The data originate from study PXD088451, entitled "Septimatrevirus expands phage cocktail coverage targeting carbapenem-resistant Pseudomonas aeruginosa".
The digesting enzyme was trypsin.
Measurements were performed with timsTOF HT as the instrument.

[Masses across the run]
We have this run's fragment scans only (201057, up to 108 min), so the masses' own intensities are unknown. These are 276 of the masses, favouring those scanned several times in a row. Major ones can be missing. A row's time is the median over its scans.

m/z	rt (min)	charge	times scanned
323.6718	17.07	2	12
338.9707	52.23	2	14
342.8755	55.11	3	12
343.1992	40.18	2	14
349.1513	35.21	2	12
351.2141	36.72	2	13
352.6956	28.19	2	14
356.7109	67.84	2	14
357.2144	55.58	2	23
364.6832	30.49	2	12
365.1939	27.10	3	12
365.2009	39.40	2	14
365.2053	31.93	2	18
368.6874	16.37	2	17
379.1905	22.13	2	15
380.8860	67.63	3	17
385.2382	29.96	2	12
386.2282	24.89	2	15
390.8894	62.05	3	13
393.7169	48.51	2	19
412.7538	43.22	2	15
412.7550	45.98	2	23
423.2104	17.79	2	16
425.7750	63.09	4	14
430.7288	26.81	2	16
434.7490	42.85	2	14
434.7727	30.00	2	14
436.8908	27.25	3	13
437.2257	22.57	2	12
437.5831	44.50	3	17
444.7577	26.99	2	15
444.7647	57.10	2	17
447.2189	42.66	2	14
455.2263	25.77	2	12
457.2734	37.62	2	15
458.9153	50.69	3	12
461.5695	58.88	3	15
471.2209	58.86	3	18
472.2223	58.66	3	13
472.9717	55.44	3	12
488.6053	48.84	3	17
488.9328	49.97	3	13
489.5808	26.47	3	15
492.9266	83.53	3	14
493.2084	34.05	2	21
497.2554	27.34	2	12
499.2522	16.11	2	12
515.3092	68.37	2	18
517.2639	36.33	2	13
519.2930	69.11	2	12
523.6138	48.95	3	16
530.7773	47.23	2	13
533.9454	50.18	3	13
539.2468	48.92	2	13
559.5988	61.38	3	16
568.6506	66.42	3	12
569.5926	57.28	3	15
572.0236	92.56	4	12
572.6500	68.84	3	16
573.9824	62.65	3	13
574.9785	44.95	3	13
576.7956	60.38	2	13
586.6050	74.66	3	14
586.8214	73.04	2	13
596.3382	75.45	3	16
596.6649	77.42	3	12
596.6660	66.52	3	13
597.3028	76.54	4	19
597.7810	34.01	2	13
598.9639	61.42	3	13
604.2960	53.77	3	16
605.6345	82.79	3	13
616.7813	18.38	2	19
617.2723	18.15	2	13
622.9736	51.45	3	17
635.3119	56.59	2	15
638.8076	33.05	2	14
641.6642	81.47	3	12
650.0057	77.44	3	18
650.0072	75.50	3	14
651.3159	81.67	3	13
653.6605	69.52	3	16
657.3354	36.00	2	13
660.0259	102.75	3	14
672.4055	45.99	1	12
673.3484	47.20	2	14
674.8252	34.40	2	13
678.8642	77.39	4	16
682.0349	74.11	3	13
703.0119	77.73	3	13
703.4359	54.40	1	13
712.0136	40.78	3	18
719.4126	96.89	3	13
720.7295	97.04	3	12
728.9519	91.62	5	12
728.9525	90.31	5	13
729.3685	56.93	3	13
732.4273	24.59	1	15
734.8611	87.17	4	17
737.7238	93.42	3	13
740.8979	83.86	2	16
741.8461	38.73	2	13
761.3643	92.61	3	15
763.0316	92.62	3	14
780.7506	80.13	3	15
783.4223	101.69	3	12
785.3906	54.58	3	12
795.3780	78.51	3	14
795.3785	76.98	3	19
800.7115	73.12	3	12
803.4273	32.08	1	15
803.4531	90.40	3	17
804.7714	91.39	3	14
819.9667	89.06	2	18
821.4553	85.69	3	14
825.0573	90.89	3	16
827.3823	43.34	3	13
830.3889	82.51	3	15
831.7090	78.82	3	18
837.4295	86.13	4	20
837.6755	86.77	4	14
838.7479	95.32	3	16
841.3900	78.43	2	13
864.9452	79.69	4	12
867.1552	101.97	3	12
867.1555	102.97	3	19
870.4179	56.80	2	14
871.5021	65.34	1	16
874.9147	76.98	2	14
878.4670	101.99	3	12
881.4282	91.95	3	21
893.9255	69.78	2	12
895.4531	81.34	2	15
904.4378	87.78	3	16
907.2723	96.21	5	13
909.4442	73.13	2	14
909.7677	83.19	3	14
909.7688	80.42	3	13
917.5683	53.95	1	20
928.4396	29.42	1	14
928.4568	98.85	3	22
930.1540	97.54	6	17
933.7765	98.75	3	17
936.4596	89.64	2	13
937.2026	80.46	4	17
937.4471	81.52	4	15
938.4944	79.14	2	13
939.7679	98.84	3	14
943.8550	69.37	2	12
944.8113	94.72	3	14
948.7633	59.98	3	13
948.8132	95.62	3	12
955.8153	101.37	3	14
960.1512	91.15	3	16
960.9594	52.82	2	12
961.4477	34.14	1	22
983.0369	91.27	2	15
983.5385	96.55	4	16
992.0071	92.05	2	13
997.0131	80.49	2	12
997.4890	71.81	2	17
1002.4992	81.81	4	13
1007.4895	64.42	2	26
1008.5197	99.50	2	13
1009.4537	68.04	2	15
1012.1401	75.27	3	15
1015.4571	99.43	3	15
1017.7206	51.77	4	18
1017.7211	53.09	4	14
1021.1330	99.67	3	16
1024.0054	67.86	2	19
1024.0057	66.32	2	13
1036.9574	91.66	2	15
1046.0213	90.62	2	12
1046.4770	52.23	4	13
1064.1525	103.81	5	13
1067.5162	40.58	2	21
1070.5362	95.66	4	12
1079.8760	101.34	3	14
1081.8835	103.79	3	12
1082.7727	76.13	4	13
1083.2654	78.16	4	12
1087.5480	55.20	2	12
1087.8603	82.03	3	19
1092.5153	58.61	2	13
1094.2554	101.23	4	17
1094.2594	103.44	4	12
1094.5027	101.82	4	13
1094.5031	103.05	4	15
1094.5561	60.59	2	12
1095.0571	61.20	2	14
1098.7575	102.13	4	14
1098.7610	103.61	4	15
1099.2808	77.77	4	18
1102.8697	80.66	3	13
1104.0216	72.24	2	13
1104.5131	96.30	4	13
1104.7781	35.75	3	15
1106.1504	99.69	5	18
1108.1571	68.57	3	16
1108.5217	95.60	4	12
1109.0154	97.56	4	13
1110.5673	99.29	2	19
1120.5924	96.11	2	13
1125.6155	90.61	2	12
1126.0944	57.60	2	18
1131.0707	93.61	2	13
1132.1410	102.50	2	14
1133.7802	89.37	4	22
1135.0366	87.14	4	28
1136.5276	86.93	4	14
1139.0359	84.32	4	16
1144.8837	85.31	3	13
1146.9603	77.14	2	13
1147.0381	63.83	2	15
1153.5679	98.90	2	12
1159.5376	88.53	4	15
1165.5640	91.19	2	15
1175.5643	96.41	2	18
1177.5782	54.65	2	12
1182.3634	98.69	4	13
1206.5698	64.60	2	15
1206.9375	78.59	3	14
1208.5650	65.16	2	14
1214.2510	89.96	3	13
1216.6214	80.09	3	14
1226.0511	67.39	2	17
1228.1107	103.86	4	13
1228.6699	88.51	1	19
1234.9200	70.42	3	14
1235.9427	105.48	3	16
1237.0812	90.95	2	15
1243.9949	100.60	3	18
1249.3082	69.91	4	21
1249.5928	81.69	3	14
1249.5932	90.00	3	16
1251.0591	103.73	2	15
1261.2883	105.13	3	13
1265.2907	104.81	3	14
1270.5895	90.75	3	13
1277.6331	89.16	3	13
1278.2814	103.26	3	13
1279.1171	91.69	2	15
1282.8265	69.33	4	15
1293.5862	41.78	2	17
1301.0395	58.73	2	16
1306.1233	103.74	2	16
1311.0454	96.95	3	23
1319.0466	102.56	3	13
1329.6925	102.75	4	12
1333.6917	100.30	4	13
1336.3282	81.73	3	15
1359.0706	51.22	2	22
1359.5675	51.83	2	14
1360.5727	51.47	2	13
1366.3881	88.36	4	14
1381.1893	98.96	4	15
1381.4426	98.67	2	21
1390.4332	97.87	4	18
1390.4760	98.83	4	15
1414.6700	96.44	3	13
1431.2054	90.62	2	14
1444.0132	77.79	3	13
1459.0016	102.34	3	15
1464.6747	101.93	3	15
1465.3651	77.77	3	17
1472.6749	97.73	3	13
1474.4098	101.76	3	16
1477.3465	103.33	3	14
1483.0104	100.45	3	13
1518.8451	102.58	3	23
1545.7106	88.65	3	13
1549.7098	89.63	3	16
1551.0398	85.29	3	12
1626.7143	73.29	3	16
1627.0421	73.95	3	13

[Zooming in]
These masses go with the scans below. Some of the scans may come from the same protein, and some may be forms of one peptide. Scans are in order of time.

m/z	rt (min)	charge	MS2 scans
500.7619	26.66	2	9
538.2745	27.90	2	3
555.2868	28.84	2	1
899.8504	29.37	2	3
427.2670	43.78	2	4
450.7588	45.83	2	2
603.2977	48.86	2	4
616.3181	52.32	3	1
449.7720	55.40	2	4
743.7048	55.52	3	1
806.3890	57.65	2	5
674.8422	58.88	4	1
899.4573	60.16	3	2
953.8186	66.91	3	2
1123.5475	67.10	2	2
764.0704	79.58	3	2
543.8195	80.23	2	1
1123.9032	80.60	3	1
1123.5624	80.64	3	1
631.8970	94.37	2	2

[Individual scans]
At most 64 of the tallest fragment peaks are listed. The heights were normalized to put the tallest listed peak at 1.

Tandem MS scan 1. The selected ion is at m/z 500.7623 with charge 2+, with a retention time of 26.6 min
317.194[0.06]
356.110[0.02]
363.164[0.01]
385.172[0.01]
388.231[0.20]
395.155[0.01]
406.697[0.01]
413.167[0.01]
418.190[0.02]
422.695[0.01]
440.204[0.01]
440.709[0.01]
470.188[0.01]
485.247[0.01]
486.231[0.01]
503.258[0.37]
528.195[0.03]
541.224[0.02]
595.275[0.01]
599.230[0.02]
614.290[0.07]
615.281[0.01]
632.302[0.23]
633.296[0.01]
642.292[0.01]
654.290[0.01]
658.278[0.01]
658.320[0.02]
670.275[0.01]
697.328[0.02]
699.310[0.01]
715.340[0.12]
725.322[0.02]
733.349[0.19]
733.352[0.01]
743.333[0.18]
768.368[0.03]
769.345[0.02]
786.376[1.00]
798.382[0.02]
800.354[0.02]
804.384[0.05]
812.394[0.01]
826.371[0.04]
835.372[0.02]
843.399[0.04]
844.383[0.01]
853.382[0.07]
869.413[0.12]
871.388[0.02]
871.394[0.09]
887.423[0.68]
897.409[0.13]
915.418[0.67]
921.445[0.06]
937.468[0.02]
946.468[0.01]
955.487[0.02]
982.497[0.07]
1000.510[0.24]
Annotated peaks:
y3+ 317.194
y4+ 388.231
y5+ 503.258
y6+ 632.302
y7+ 715.340
y8+ 786.376
y9+ 887.423
y5-H2O+ 485.247
y5-NH3+ 486.231
y6-H2O+ 614.290
y7-H2O+ 697.328
y8-H2O+ 768.368
y8-NH3+ 769.345
y9-H2O+ 869.413
b6-H2O+ 595.275
prec+ 1000.510
int. TAT[-18.0106]E 385.172
Possible sequences:
  LTAT[-18.0106]EDAAAR, probability 0.80

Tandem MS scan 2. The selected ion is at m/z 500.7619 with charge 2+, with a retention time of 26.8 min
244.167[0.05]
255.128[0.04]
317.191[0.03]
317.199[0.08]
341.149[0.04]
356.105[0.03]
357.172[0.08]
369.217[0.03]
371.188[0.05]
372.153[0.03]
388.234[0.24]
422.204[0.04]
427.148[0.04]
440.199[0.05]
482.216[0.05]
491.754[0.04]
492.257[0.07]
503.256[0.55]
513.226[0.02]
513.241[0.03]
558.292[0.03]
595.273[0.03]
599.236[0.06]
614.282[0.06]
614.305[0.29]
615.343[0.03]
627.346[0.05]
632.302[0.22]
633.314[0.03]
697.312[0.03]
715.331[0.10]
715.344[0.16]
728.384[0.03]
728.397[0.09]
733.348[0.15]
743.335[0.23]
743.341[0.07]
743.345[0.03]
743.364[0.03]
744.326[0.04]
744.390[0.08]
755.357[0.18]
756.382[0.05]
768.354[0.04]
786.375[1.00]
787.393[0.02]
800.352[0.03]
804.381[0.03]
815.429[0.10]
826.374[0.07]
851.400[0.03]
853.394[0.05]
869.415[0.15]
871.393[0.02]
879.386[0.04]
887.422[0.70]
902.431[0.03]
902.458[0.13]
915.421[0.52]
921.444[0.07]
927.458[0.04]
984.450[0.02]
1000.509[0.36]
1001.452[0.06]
Annotated peaks: -
Possible sequences: unassigned

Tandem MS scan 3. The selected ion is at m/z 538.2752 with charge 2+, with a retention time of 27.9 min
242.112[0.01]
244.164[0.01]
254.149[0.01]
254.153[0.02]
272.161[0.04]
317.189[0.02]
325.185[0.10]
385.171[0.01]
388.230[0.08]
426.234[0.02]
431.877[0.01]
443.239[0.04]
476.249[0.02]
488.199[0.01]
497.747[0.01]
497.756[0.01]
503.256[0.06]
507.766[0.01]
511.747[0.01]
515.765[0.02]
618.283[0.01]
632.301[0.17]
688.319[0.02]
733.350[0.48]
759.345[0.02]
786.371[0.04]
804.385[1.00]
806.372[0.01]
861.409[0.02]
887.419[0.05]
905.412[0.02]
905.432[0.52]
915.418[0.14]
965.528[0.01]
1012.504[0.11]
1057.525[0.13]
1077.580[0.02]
Annotated peaks:
y3+ 317.189
y4+ 388.230
y5+ 503.256
y6+ 632.301
y7+ 733.350
y8+ 804.385
y9+ 905.432
b2+ 272.161
b6+ 688.319
b7+ 759.345
y8-H2O+ 786.371
y9-H2O+ 887.419
b2-H2O+ 254.149
b3-H2O+ 325.185
b4-H2O+ 426.234
a2+ 244.164
Possible sequences:
  [+57.0215]-LTATEDAAAR, probability 0.70

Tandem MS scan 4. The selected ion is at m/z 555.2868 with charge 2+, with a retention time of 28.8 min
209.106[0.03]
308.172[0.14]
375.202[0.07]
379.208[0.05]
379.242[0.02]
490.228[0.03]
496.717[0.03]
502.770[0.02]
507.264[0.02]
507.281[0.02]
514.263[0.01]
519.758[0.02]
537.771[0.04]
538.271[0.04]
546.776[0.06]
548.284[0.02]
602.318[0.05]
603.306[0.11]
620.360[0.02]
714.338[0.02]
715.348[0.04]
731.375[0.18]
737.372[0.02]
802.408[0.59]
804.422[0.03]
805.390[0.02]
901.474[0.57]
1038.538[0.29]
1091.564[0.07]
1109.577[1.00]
Annotated peaks:
y3+ 375.202
y4+ 490.228
y5+ 603.306
y6+ 731.375
y7+ 802.408
y8+ 901.474
y9+ 1038.538
b2+ 209.106
b3+ 308.172
b4+ 379.208
b5+ 507.264
b6+ 620.360
y6-NH3+ 714.338
prec-NH3++ 546.776
prec+ 1109.577
Possible sequences:
  AHVAQLDAER, probability 0.99

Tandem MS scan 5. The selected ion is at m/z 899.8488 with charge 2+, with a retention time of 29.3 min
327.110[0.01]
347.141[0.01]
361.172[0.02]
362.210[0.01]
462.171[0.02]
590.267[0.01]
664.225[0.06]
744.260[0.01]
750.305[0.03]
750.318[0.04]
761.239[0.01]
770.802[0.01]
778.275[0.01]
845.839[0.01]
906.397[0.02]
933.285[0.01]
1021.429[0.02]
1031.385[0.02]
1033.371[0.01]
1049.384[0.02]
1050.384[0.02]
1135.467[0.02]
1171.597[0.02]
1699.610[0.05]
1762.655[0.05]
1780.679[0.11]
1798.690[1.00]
Annotated peaks:
y5+ 590.267
y6+ 750.305
y8+ 906.397
y9+ 1021.429
y10+ 1135.467
y15+ 1699.610
b3+ 347.141
b4+ 462.171
b6+ 664.225
b7+ 778.275
b10+ 1049.384
b7-NH3+ 761.239
b9-NH3+ 933.285
b10-H2O+ 1031.385
prec+ 1798.690
Possible sequences:
  VC[+57.0215]SDSDNDGVC[+57.0215]DNVDK, probability 0.99

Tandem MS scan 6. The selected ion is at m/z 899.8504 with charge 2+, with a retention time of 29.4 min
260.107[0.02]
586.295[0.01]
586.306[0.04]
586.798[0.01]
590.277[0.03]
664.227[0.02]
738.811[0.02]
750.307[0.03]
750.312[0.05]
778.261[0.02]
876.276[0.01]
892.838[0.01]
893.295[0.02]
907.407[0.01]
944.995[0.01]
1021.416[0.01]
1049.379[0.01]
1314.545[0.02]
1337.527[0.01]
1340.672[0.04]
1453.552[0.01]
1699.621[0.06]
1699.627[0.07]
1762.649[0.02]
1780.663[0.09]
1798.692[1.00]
The same precursor as scan 5 and at about the same time. Recurring here: that scan's b6+, b7+, b10+, y5+, y6+, y9+ and y15+.
Annotated peaks:
y5+ 590.277
y6+ 750.307
y9+ 1021.416
y12+ 1337.527
y15+ 1699.621
b2+ 260.107
b6+ 664.227
b7+ 778.261
b8+ 893.295
b10+ 1049.379
b8-NH3+ 876.276
prec+ 1798.692
Possible sequences:
  VC[+57.0215]SDSDNDGVC[+57.0215]DNVDK, probability 0.90

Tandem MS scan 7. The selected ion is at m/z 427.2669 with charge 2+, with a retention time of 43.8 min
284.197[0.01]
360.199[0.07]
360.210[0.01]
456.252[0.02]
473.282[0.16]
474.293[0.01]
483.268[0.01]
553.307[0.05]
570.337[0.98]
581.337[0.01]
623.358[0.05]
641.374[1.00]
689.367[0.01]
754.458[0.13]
Annotated peaks:
y4+ 473.282
y5+ 570.337
y6+ 641.374
y7+ 754.458
b3+ 284.197
y4-NH3+ 456.252
y5-NH3+ 553.307
Possible sequences:
  VLAPANLR, probability 0.99

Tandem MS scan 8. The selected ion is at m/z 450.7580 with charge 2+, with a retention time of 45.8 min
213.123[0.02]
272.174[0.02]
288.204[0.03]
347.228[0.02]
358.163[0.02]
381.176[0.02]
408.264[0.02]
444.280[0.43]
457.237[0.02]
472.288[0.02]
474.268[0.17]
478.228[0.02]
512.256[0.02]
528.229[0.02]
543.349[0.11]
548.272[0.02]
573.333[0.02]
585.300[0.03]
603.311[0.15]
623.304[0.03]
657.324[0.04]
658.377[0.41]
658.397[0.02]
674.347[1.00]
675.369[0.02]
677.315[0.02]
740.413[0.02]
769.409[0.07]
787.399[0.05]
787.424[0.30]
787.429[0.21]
Annotated peaks:
y3+ 347.228
y4+ 444.280
y5+ 543.349
y5++ 272.174
y6+ 658.377
y7+ 787.424
b3+ 358.163
b4+ 457.237
y7-H2O+ 769.409
b6-H2O+ 623.304
Possible sequences:
  IEDVPSIK, probability 0.90

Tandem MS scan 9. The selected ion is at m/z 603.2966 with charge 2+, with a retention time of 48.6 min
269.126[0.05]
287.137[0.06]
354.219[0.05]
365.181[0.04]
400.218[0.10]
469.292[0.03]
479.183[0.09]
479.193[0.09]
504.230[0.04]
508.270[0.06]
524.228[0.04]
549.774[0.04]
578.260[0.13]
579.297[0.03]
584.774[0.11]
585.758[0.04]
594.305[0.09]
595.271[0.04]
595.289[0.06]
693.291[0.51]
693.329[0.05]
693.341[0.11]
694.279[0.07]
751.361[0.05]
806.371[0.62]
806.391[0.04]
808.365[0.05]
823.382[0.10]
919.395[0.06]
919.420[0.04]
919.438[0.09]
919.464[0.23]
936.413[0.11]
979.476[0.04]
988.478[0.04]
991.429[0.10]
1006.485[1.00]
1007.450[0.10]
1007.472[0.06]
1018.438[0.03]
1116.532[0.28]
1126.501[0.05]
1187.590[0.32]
Annotated peaks:
y4+ 479.193
y5+ 578.260
y6+ 693.291
y7+ 806.371
y8+ 919.464
y9+ 1006.485
b3+ 287.137
b4+ 400.218
y9-H2O+ 988.478
y10-H2O+ 1116.532
b3-H2O+ 269.126
Possible sequences:
  AQSLIDVC[+57.0215]GDK, probability 0.99

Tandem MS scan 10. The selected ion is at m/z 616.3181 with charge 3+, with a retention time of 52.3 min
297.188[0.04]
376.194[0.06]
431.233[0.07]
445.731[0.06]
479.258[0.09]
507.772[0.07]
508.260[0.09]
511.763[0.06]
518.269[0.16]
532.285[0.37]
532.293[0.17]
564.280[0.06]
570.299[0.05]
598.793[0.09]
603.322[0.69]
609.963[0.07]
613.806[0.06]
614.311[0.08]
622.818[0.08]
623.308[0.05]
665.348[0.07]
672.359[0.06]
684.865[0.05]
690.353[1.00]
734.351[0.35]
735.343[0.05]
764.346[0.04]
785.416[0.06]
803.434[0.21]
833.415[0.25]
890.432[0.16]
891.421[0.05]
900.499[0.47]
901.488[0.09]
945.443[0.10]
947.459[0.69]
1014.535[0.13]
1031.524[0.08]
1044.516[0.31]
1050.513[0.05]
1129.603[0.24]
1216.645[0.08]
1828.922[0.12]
Annotated peaks:
y5+ 532.285
y6+ 603.322
y7+ 690.353
y8+ 803.434
y9+ 900.499
y10++ 479.258
y11+ 1014.535
y11++ 507.772
b6+ 734.351
b7+ 833.415
b8+ 890.432
b9+ 947.459
b10+ 1044.516
b12++ 622.818
y8-H2O+ 785.416
b11-H2O++ 570.299
b12-H2O++ 613.806
b12-NH3++ 614.311
Possible sequences:
  YRAEVDVGGPLSASGNVR, probability 0.90

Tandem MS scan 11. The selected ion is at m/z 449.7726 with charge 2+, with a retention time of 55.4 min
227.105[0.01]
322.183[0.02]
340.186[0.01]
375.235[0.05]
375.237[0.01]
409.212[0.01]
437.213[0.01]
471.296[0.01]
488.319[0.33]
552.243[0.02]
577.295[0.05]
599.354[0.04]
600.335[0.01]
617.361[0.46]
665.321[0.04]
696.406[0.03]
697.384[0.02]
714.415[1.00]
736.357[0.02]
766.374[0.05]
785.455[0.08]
Annotated peaks:
y3+ 375.235
y4+ 488.319
y5+ 617.361
y6+ 714.415
y7+ 785.455
y4-NH3+ 471.296
y5-H2O+ 599.354
y5-NH3+ 600.335
y6-H2O+ 696.406
y6-NH3+ 697.384
int. PE 227.105
int. PEL 340.186
Possible sequences:
  LAPELSLR, probability 0.99

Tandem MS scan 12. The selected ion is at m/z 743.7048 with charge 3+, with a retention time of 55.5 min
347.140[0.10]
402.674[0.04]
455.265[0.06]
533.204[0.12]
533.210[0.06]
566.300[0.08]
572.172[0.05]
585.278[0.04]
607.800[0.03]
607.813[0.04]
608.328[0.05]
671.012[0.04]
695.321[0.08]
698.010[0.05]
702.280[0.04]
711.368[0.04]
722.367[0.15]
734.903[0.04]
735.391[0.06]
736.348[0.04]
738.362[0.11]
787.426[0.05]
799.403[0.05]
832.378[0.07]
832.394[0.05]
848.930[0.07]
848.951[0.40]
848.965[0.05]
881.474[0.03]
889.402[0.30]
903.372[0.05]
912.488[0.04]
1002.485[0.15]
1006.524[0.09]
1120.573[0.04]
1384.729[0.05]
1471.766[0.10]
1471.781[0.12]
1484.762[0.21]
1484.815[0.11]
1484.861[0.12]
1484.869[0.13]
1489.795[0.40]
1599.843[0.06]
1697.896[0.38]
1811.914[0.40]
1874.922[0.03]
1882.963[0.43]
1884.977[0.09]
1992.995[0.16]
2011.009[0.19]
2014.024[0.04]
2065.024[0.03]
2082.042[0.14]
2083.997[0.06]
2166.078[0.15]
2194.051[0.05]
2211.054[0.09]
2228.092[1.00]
Annotated peaks:
y7+ 695.321
y8+ 832.378
y9+ 889.402
y10+ 1002.485
y12++ 607.813
y14+ 1384.729
y15+ 1471.781
y16+ 1599.843
y17++ 848.951
y18+ 1811.914
y19+ 1882.963
y20+ 2011.009
y20+++ 671.012
y21+ 2082.042
b3+ 347.140
b5+ 533.204
y20-H2O+ 1992.995
y21-NH3+ 2065.024
b19-CH4SO+ 1874.922
prec-CH4SO+++ 722.367
Possible sequences:
  M[+15.9949]AQADPQSGILVLGHTDSTGSK, probability 0.99

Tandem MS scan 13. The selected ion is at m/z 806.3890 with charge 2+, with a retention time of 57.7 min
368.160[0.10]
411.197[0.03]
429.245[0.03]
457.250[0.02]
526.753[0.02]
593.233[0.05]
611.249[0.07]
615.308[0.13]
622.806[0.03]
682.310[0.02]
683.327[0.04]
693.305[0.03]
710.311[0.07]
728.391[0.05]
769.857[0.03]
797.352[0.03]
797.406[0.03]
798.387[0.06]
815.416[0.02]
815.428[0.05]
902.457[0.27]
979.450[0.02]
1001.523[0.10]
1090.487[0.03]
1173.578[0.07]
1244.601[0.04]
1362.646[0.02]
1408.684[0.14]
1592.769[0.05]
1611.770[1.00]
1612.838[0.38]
Annotated peaks: -
Possible sequences: not identified

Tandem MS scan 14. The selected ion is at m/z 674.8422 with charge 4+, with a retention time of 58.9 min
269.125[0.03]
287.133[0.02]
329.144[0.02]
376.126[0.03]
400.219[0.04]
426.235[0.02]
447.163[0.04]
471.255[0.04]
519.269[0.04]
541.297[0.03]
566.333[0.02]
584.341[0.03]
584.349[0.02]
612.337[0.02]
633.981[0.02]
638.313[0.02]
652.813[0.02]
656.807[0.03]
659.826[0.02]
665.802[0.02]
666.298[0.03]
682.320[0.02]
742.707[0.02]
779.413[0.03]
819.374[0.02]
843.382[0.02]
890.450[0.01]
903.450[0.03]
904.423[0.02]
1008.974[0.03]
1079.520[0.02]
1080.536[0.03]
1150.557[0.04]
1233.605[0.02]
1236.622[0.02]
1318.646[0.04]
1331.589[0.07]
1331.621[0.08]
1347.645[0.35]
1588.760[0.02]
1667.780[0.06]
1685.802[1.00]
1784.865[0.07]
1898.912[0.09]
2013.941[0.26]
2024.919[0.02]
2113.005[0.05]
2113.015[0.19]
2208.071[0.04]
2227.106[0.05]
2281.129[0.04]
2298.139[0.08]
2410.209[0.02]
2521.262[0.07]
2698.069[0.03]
Annotated peaks:
y5+ 682.320
y6+ 819.374
y14+ 1588.760
y15+ 1685.802
y16+ 1784.865
y17+ 1898.912
y18+ 2013.941
y19+ 2113.005
y20+++ 742.707
y22+ 2410.209
b3+ 287.133
b4+ 400.219
b5+ 471.255
b6+ 584.341
y15-H2O+ 1667.780
y20-H2O+ 2208.071
y23-NH3+ 2521.262
b3-H2O+ 269.125
b6-H2O+ 566.333
int. VDN 329.144
Possible sequences:
  ASQLALVDNVPTVRPGSDGHTYQDR, probability 0.90

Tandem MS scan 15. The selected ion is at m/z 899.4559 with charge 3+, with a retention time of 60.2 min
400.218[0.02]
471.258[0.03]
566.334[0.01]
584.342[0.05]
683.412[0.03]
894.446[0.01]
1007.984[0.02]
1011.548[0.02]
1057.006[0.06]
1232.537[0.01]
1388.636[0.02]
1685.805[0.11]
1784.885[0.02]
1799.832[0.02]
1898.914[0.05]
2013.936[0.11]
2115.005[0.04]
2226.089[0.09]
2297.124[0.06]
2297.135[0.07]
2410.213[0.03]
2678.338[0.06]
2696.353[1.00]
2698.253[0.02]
Same neutral mass as scan 14, in a different charge state. Shared peaks include that scan's b4+, b5+, b6+, y15+, y16+, y17+, y18+ and y22+.
Annotated peaks:
y11+ 1232.537
y12+ 1388.636
y15+ 1685.805
y16+ 1784.885
y17+ 1898.914
y18+ 2013.936
y19++ 1057.006
y20+ 2226.089
y21+ 2297.124
y22+ 2410.213
b4+ 400.218
b5+ 471.258
b6+ 584.342
b7+ 683.412
b10+ 1011.548
b6-H2O+ 566.334
prec+ 2696.353
Possible sequences:
  ASQLALVDNVPTVRPGSDGHTYQDR, probability 0.90

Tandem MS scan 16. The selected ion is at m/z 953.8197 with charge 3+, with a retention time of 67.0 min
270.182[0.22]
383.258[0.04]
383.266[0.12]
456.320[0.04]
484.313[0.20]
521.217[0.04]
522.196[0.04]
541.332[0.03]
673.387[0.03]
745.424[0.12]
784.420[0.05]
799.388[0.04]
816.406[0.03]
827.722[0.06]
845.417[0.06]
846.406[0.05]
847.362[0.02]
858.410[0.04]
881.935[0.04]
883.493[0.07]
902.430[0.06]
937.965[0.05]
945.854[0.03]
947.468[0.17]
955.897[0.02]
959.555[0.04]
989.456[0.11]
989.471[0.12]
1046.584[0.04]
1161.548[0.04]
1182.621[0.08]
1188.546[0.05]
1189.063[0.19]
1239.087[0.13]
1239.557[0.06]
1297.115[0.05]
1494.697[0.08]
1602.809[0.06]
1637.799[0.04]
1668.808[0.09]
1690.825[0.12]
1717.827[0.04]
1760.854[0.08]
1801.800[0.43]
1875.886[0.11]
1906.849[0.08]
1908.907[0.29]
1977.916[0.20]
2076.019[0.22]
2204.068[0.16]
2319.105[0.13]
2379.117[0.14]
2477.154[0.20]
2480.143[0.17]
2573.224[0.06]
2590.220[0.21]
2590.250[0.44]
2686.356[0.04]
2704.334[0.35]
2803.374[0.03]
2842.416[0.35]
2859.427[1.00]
Annotated peaks:
y10+ 1182.621
y14+ 1602.809
y15++ 845.417
y16+ 1760.854
y17+ 1875.886
y19+ 2076.019
y20+ 2204.068
y21+ 2319.105
y22++ 1188.546
y23+ 2477.154
y23++ 1239.087
y24+ 2590.250
b3+ 270.182
b4+ 383.266
b5+ 484.313
b6+ 541.332
b8+ 784.420
b9+ 883.493
b20+ 1977.916
y24-NH3+ 2573.224
y25-NH3+ 2686.356
a5+ 456.320
prec+ 2859.427
Possible sequences:
  GVIITGDQVTDASASFDENGRPQVNIR, probability 0.99

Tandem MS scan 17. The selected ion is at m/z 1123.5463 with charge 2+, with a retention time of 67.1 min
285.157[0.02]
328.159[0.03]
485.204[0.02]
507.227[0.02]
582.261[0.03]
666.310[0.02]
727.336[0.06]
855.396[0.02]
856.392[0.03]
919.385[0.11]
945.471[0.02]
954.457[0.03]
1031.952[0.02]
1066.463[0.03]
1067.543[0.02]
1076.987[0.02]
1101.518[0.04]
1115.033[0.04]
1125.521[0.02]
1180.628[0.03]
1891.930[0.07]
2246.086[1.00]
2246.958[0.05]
Annotated peaks:
y8+ 919.385
y9+ 1066.463
b9+ 727.336
b11+ 855.396
b12+ 954.457
b13+ 1067.543
b14+ 1180.628
b7-NH3+ 582.261
prec-NH3++ 1115.033
prec+ 2246.086
int. AAAA 285.157
int. NAAA 328.159
Possible sequences:
  AENAAAAGAAGVIIFNQGNTDDR, probability 0.90

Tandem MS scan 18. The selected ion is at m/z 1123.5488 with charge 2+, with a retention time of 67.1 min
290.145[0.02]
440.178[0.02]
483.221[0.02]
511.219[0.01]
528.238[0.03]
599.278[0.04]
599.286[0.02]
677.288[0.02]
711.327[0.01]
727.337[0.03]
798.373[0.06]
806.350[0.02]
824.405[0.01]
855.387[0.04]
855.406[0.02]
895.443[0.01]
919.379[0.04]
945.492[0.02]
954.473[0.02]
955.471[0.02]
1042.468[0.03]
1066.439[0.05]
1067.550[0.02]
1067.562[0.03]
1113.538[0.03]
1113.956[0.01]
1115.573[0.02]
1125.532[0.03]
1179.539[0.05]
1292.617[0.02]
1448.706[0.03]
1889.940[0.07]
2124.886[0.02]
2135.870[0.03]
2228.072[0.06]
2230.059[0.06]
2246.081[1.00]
The same precursor as scan 17 and at about the same time. The peaks in common include that scan's b9+, b11+, b12+, b13+, y8+ and y9+.
Annotated peaks:
y2+ 290.145
y6+ 677.288
y8+ 919.379
y9+ 1066.439
y10+ 1179.539
y11+ 1292.617
y13+ 1448.706
y16++ 824.405
y18++ 895.443
b6+ 528.238
b7+ 599.278
b9+ 727.337
b10+ 798.373
b11+ 855.387
b12+ 954.473
b13+ 1067.550
b5-NH3+ 440.178
b6-NH3+ 511.219
prec+ 2246.081
b12+ isotope 955.471
Possible sequences:
  AENAAAAGAAGVIIFNQGNTDDR, probability 0.99

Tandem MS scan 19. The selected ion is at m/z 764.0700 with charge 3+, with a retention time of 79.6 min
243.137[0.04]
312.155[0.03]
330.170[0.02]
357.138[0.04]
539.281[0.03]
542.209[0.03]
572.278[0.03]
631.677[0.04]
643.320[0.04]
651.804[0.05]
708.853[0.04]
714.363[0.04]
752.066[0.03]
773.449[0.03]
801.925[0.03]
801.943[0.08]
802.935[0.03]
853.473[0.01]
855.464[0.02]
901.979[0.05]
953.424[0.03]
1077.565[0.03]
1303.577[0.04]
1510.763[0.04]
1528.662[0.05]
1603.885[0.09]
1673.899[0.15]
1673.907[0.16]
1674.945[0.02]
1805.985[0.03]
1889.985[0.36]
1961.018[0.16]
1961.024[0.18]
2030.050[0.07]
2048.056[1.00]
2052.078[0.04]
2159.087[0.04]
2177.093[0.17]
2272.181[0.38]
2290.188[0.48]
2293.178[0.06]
Annotated peaks:
y7+ 853.473
y9+ 1077.565
y9++ 539.281
y14++ 801.943
y15+ 1673.907
y16++ 901.979
y17+ 1889.985
y18+ 1961.024
y19+ 2048.056
y20+ 2177.093
b2+ 243.137
b3+ 330.170
y19-H2O+ 2030.050
y20-H2O+ 2159.087
b3-H2O+ 312.155
prec+ 2290.188
Possible sequences:
  LESASEAGEILISHETYSLIK, probability 0.90

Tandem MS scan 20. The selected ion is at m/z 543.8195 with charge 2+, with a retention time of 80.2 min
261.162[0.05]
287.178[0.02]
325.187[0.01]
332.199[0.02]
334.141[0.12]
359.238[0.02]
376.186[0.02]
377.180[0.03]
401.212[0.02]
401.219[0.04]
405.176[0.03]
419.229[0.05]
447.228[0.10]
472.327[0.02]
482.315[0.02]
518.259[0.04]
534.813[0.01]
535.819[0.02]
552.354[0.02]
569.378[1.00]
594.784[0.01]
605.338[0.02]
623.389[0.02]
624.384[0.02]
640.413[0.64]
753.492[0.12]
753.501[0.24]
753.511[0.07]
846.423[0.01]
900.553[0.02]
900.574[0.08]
Annotated peaks:
y3+ 359.238
y4+ 472.327
y5+ 569.378
y6+ 640.413
y7+ 753.501
y8+ 900.574
b3+ 334.141
b4+ 447.228
b5+ 518.259
y5-NH3+ 552.354
y6-NH3+ 623.389
a4+ 419.229
prec-H2O++ 534.813
int. FL 261.162
int. FLA 332.199
int. DFL 376.186
Possible sequences:
  ADFLAPLALR, probability 0.99

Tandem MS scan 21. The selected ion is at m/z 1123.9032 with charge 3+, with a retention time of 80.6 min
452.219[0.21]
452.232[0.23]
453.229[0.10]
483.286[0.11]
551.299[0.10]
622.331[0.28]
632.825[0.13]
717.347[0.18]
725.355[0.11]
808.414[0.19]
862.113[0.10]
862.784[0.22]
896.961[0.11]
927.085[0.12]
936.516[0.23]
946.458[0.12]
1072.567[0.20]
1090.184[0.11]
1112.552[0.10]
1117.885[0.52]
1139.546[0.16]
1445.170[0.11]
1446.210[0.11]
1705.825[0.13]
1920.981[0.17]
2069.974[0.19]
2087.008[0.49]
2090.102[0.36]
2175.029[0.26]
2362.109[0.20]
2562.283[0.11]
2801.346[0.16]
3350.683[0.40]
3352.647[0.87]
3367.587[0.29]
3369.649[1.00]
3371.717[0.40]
Annotated peaks:
y4+ 452.219
y5+ 551.299
y6+ 622.331
y7+ 808.414
y14++ 725.355
y16+ 1705.825
y20+ 2087.008
y23+ 2362.109
b5+ 483.286
b10+ 936.516
b22+ 2090.102
y20-NH3+ 2069.974
b29-NH3+ 2801.346
prec-NH3+++ 1117.885
Possible sequences:
  QLGIAPGDLAASTSPVNAQQGIADGNNWAVGGYR selected as M+1, probability 0.85

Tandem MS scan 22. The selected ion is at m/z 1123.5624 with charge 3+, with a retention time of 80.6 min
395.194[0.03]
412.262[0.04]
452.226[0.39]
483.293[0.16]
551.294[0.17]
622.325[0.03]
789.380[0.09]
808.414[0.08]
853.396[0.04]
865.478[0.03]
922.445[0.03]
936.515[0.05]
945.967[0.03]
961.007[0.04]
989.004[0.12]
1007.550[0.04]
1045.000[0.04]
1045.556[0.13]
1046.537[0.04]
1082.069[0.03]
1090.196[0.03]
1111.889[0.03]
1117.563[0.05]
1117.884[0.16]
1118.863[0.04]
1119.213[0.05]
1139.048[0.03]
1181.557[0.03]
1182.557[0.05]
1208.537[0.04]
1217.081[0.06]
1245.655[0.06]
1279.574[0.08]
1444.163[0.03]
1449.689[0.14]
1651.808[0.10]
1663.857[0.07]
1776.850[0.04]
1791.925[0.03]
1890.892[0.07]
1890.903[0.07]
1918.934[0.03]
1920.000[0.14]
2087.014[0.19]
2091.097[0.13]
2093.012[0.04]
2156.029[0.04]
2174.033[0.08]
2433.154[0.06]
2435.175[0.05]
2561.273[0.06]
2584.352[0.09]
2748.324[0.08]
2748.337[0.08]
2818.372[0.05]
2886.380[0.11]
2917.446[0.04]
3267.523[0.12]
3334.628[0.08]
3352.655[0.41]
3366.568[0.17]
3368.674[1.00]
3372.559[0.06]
Annotated peaks:
y4+ 452.226
y5+ 551.294
y6+ 622.325
y7+ 808.414
y8+ 922.445
y11+ 1208.537
y12+ 1279.574
y14+ 1449.689
y15++ 789.380
y16++ 853.396
y17+ 1776.850
y18+ 1890.892
y20+ 2087.014
y21+ 2174.033
y23++ 1181.557
y24+ 2433.154
y24++ 1217.081
y29+ 2886.380
b4+ 412.262
b5+ 483.293
b9+ 865.478
b10+ 936.515
b11+ 1007.550
b18+ 1663.857
b19+ 1791.925
b20+ 1920.000
b27+ 2561.273
b29+ 2818.372
b30+ 2917.446
y21-H2O+ 2156.029
prec-H2O+++ 1117.563
prec-NH3+++ 1117.884
prec+ 3368.674
Possible sequences:
  QLGIAPGDLAASTSPVNAQQGIADGNNWAVGGYR, probability 0.98

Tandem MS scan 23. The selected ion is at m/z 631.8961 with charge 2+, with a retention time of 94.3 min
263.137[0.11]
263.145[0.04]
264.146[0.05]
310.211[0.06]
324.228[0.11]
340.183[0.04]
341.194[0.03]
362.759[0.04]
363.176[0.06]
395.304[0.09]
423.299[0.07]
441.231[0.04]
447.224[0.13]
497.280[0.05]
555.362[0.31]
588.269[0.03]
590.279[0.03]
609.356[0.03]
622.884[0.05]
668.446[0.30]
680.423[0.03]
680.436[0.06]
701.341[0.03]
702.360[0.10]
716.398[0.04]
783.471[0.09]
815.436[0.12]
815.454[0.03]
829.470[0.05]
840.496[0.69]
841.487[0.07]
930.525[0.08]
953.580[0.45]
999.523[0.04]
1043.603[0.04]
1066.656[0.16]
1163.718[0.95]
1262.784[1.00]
Annotated peaks:
y5+ 555.362
y6+ 668.446
y7+ 783.471
y8+ 840.496
y9+ 953.580
y10+ 1066.656
y11+ 1163.718
b3+ 310.211
b4+ 423.299
a4+ 395.304
prec-H2O++ 622.884
prec+ 1262.784
int. PLL 324.228
Possible sequences:
  VPLLGDIPLLGR, probability 0.99

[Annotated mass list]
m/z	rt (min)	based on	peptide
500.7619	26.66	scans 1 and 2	LTAT[-18.0106]EDAAAR (uncertain)
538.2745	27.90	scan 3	[+57.0215]-LTATEDAAAR (uncertain)
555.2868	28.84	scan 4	AHVAQLDAER
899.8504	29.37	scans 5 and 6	VC[+57.0215]SDSDNDGVC[+57.0215]DNVDK
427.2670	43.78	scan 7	VLAPANLR
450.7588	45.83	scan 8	IEDVPSIK
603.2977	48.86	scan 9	AQSLIDVC[+57.0215]GDK
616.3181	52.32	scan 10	YRAEVDVGGPLSASGNVR
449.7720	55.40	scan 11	LAPELSLR
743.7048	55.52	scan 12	M[+15.9949]AQADPQSGILVLGHTDSTGSK
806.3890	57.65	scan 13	unlabelled
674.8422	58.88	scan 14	ASQLALVDNVPTVRPGSDGHTYQDR
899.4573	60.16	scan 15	ASQLALVDNVPTVRPGSDGHTYQDR
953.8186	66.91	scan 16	GVIITGDQVTDASASFDENGRPQVNIR
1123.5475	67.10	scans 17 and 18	AENAAAAGAAGVIIFNQGNTDDR
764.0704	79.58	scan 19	LESASEAGEILISHETYSLIK
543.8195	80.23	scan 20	ADFLAPLALR
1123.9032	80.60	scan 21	QLGIAPGDLAASTSPVNAQQGIADGNNWAVGGYR selected as M+1
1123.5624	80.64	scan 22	QLGIAPGDLAASTSPVNAQQGIADGNNWAVGGYR
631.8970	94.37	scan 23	VPLLGDIPLLGR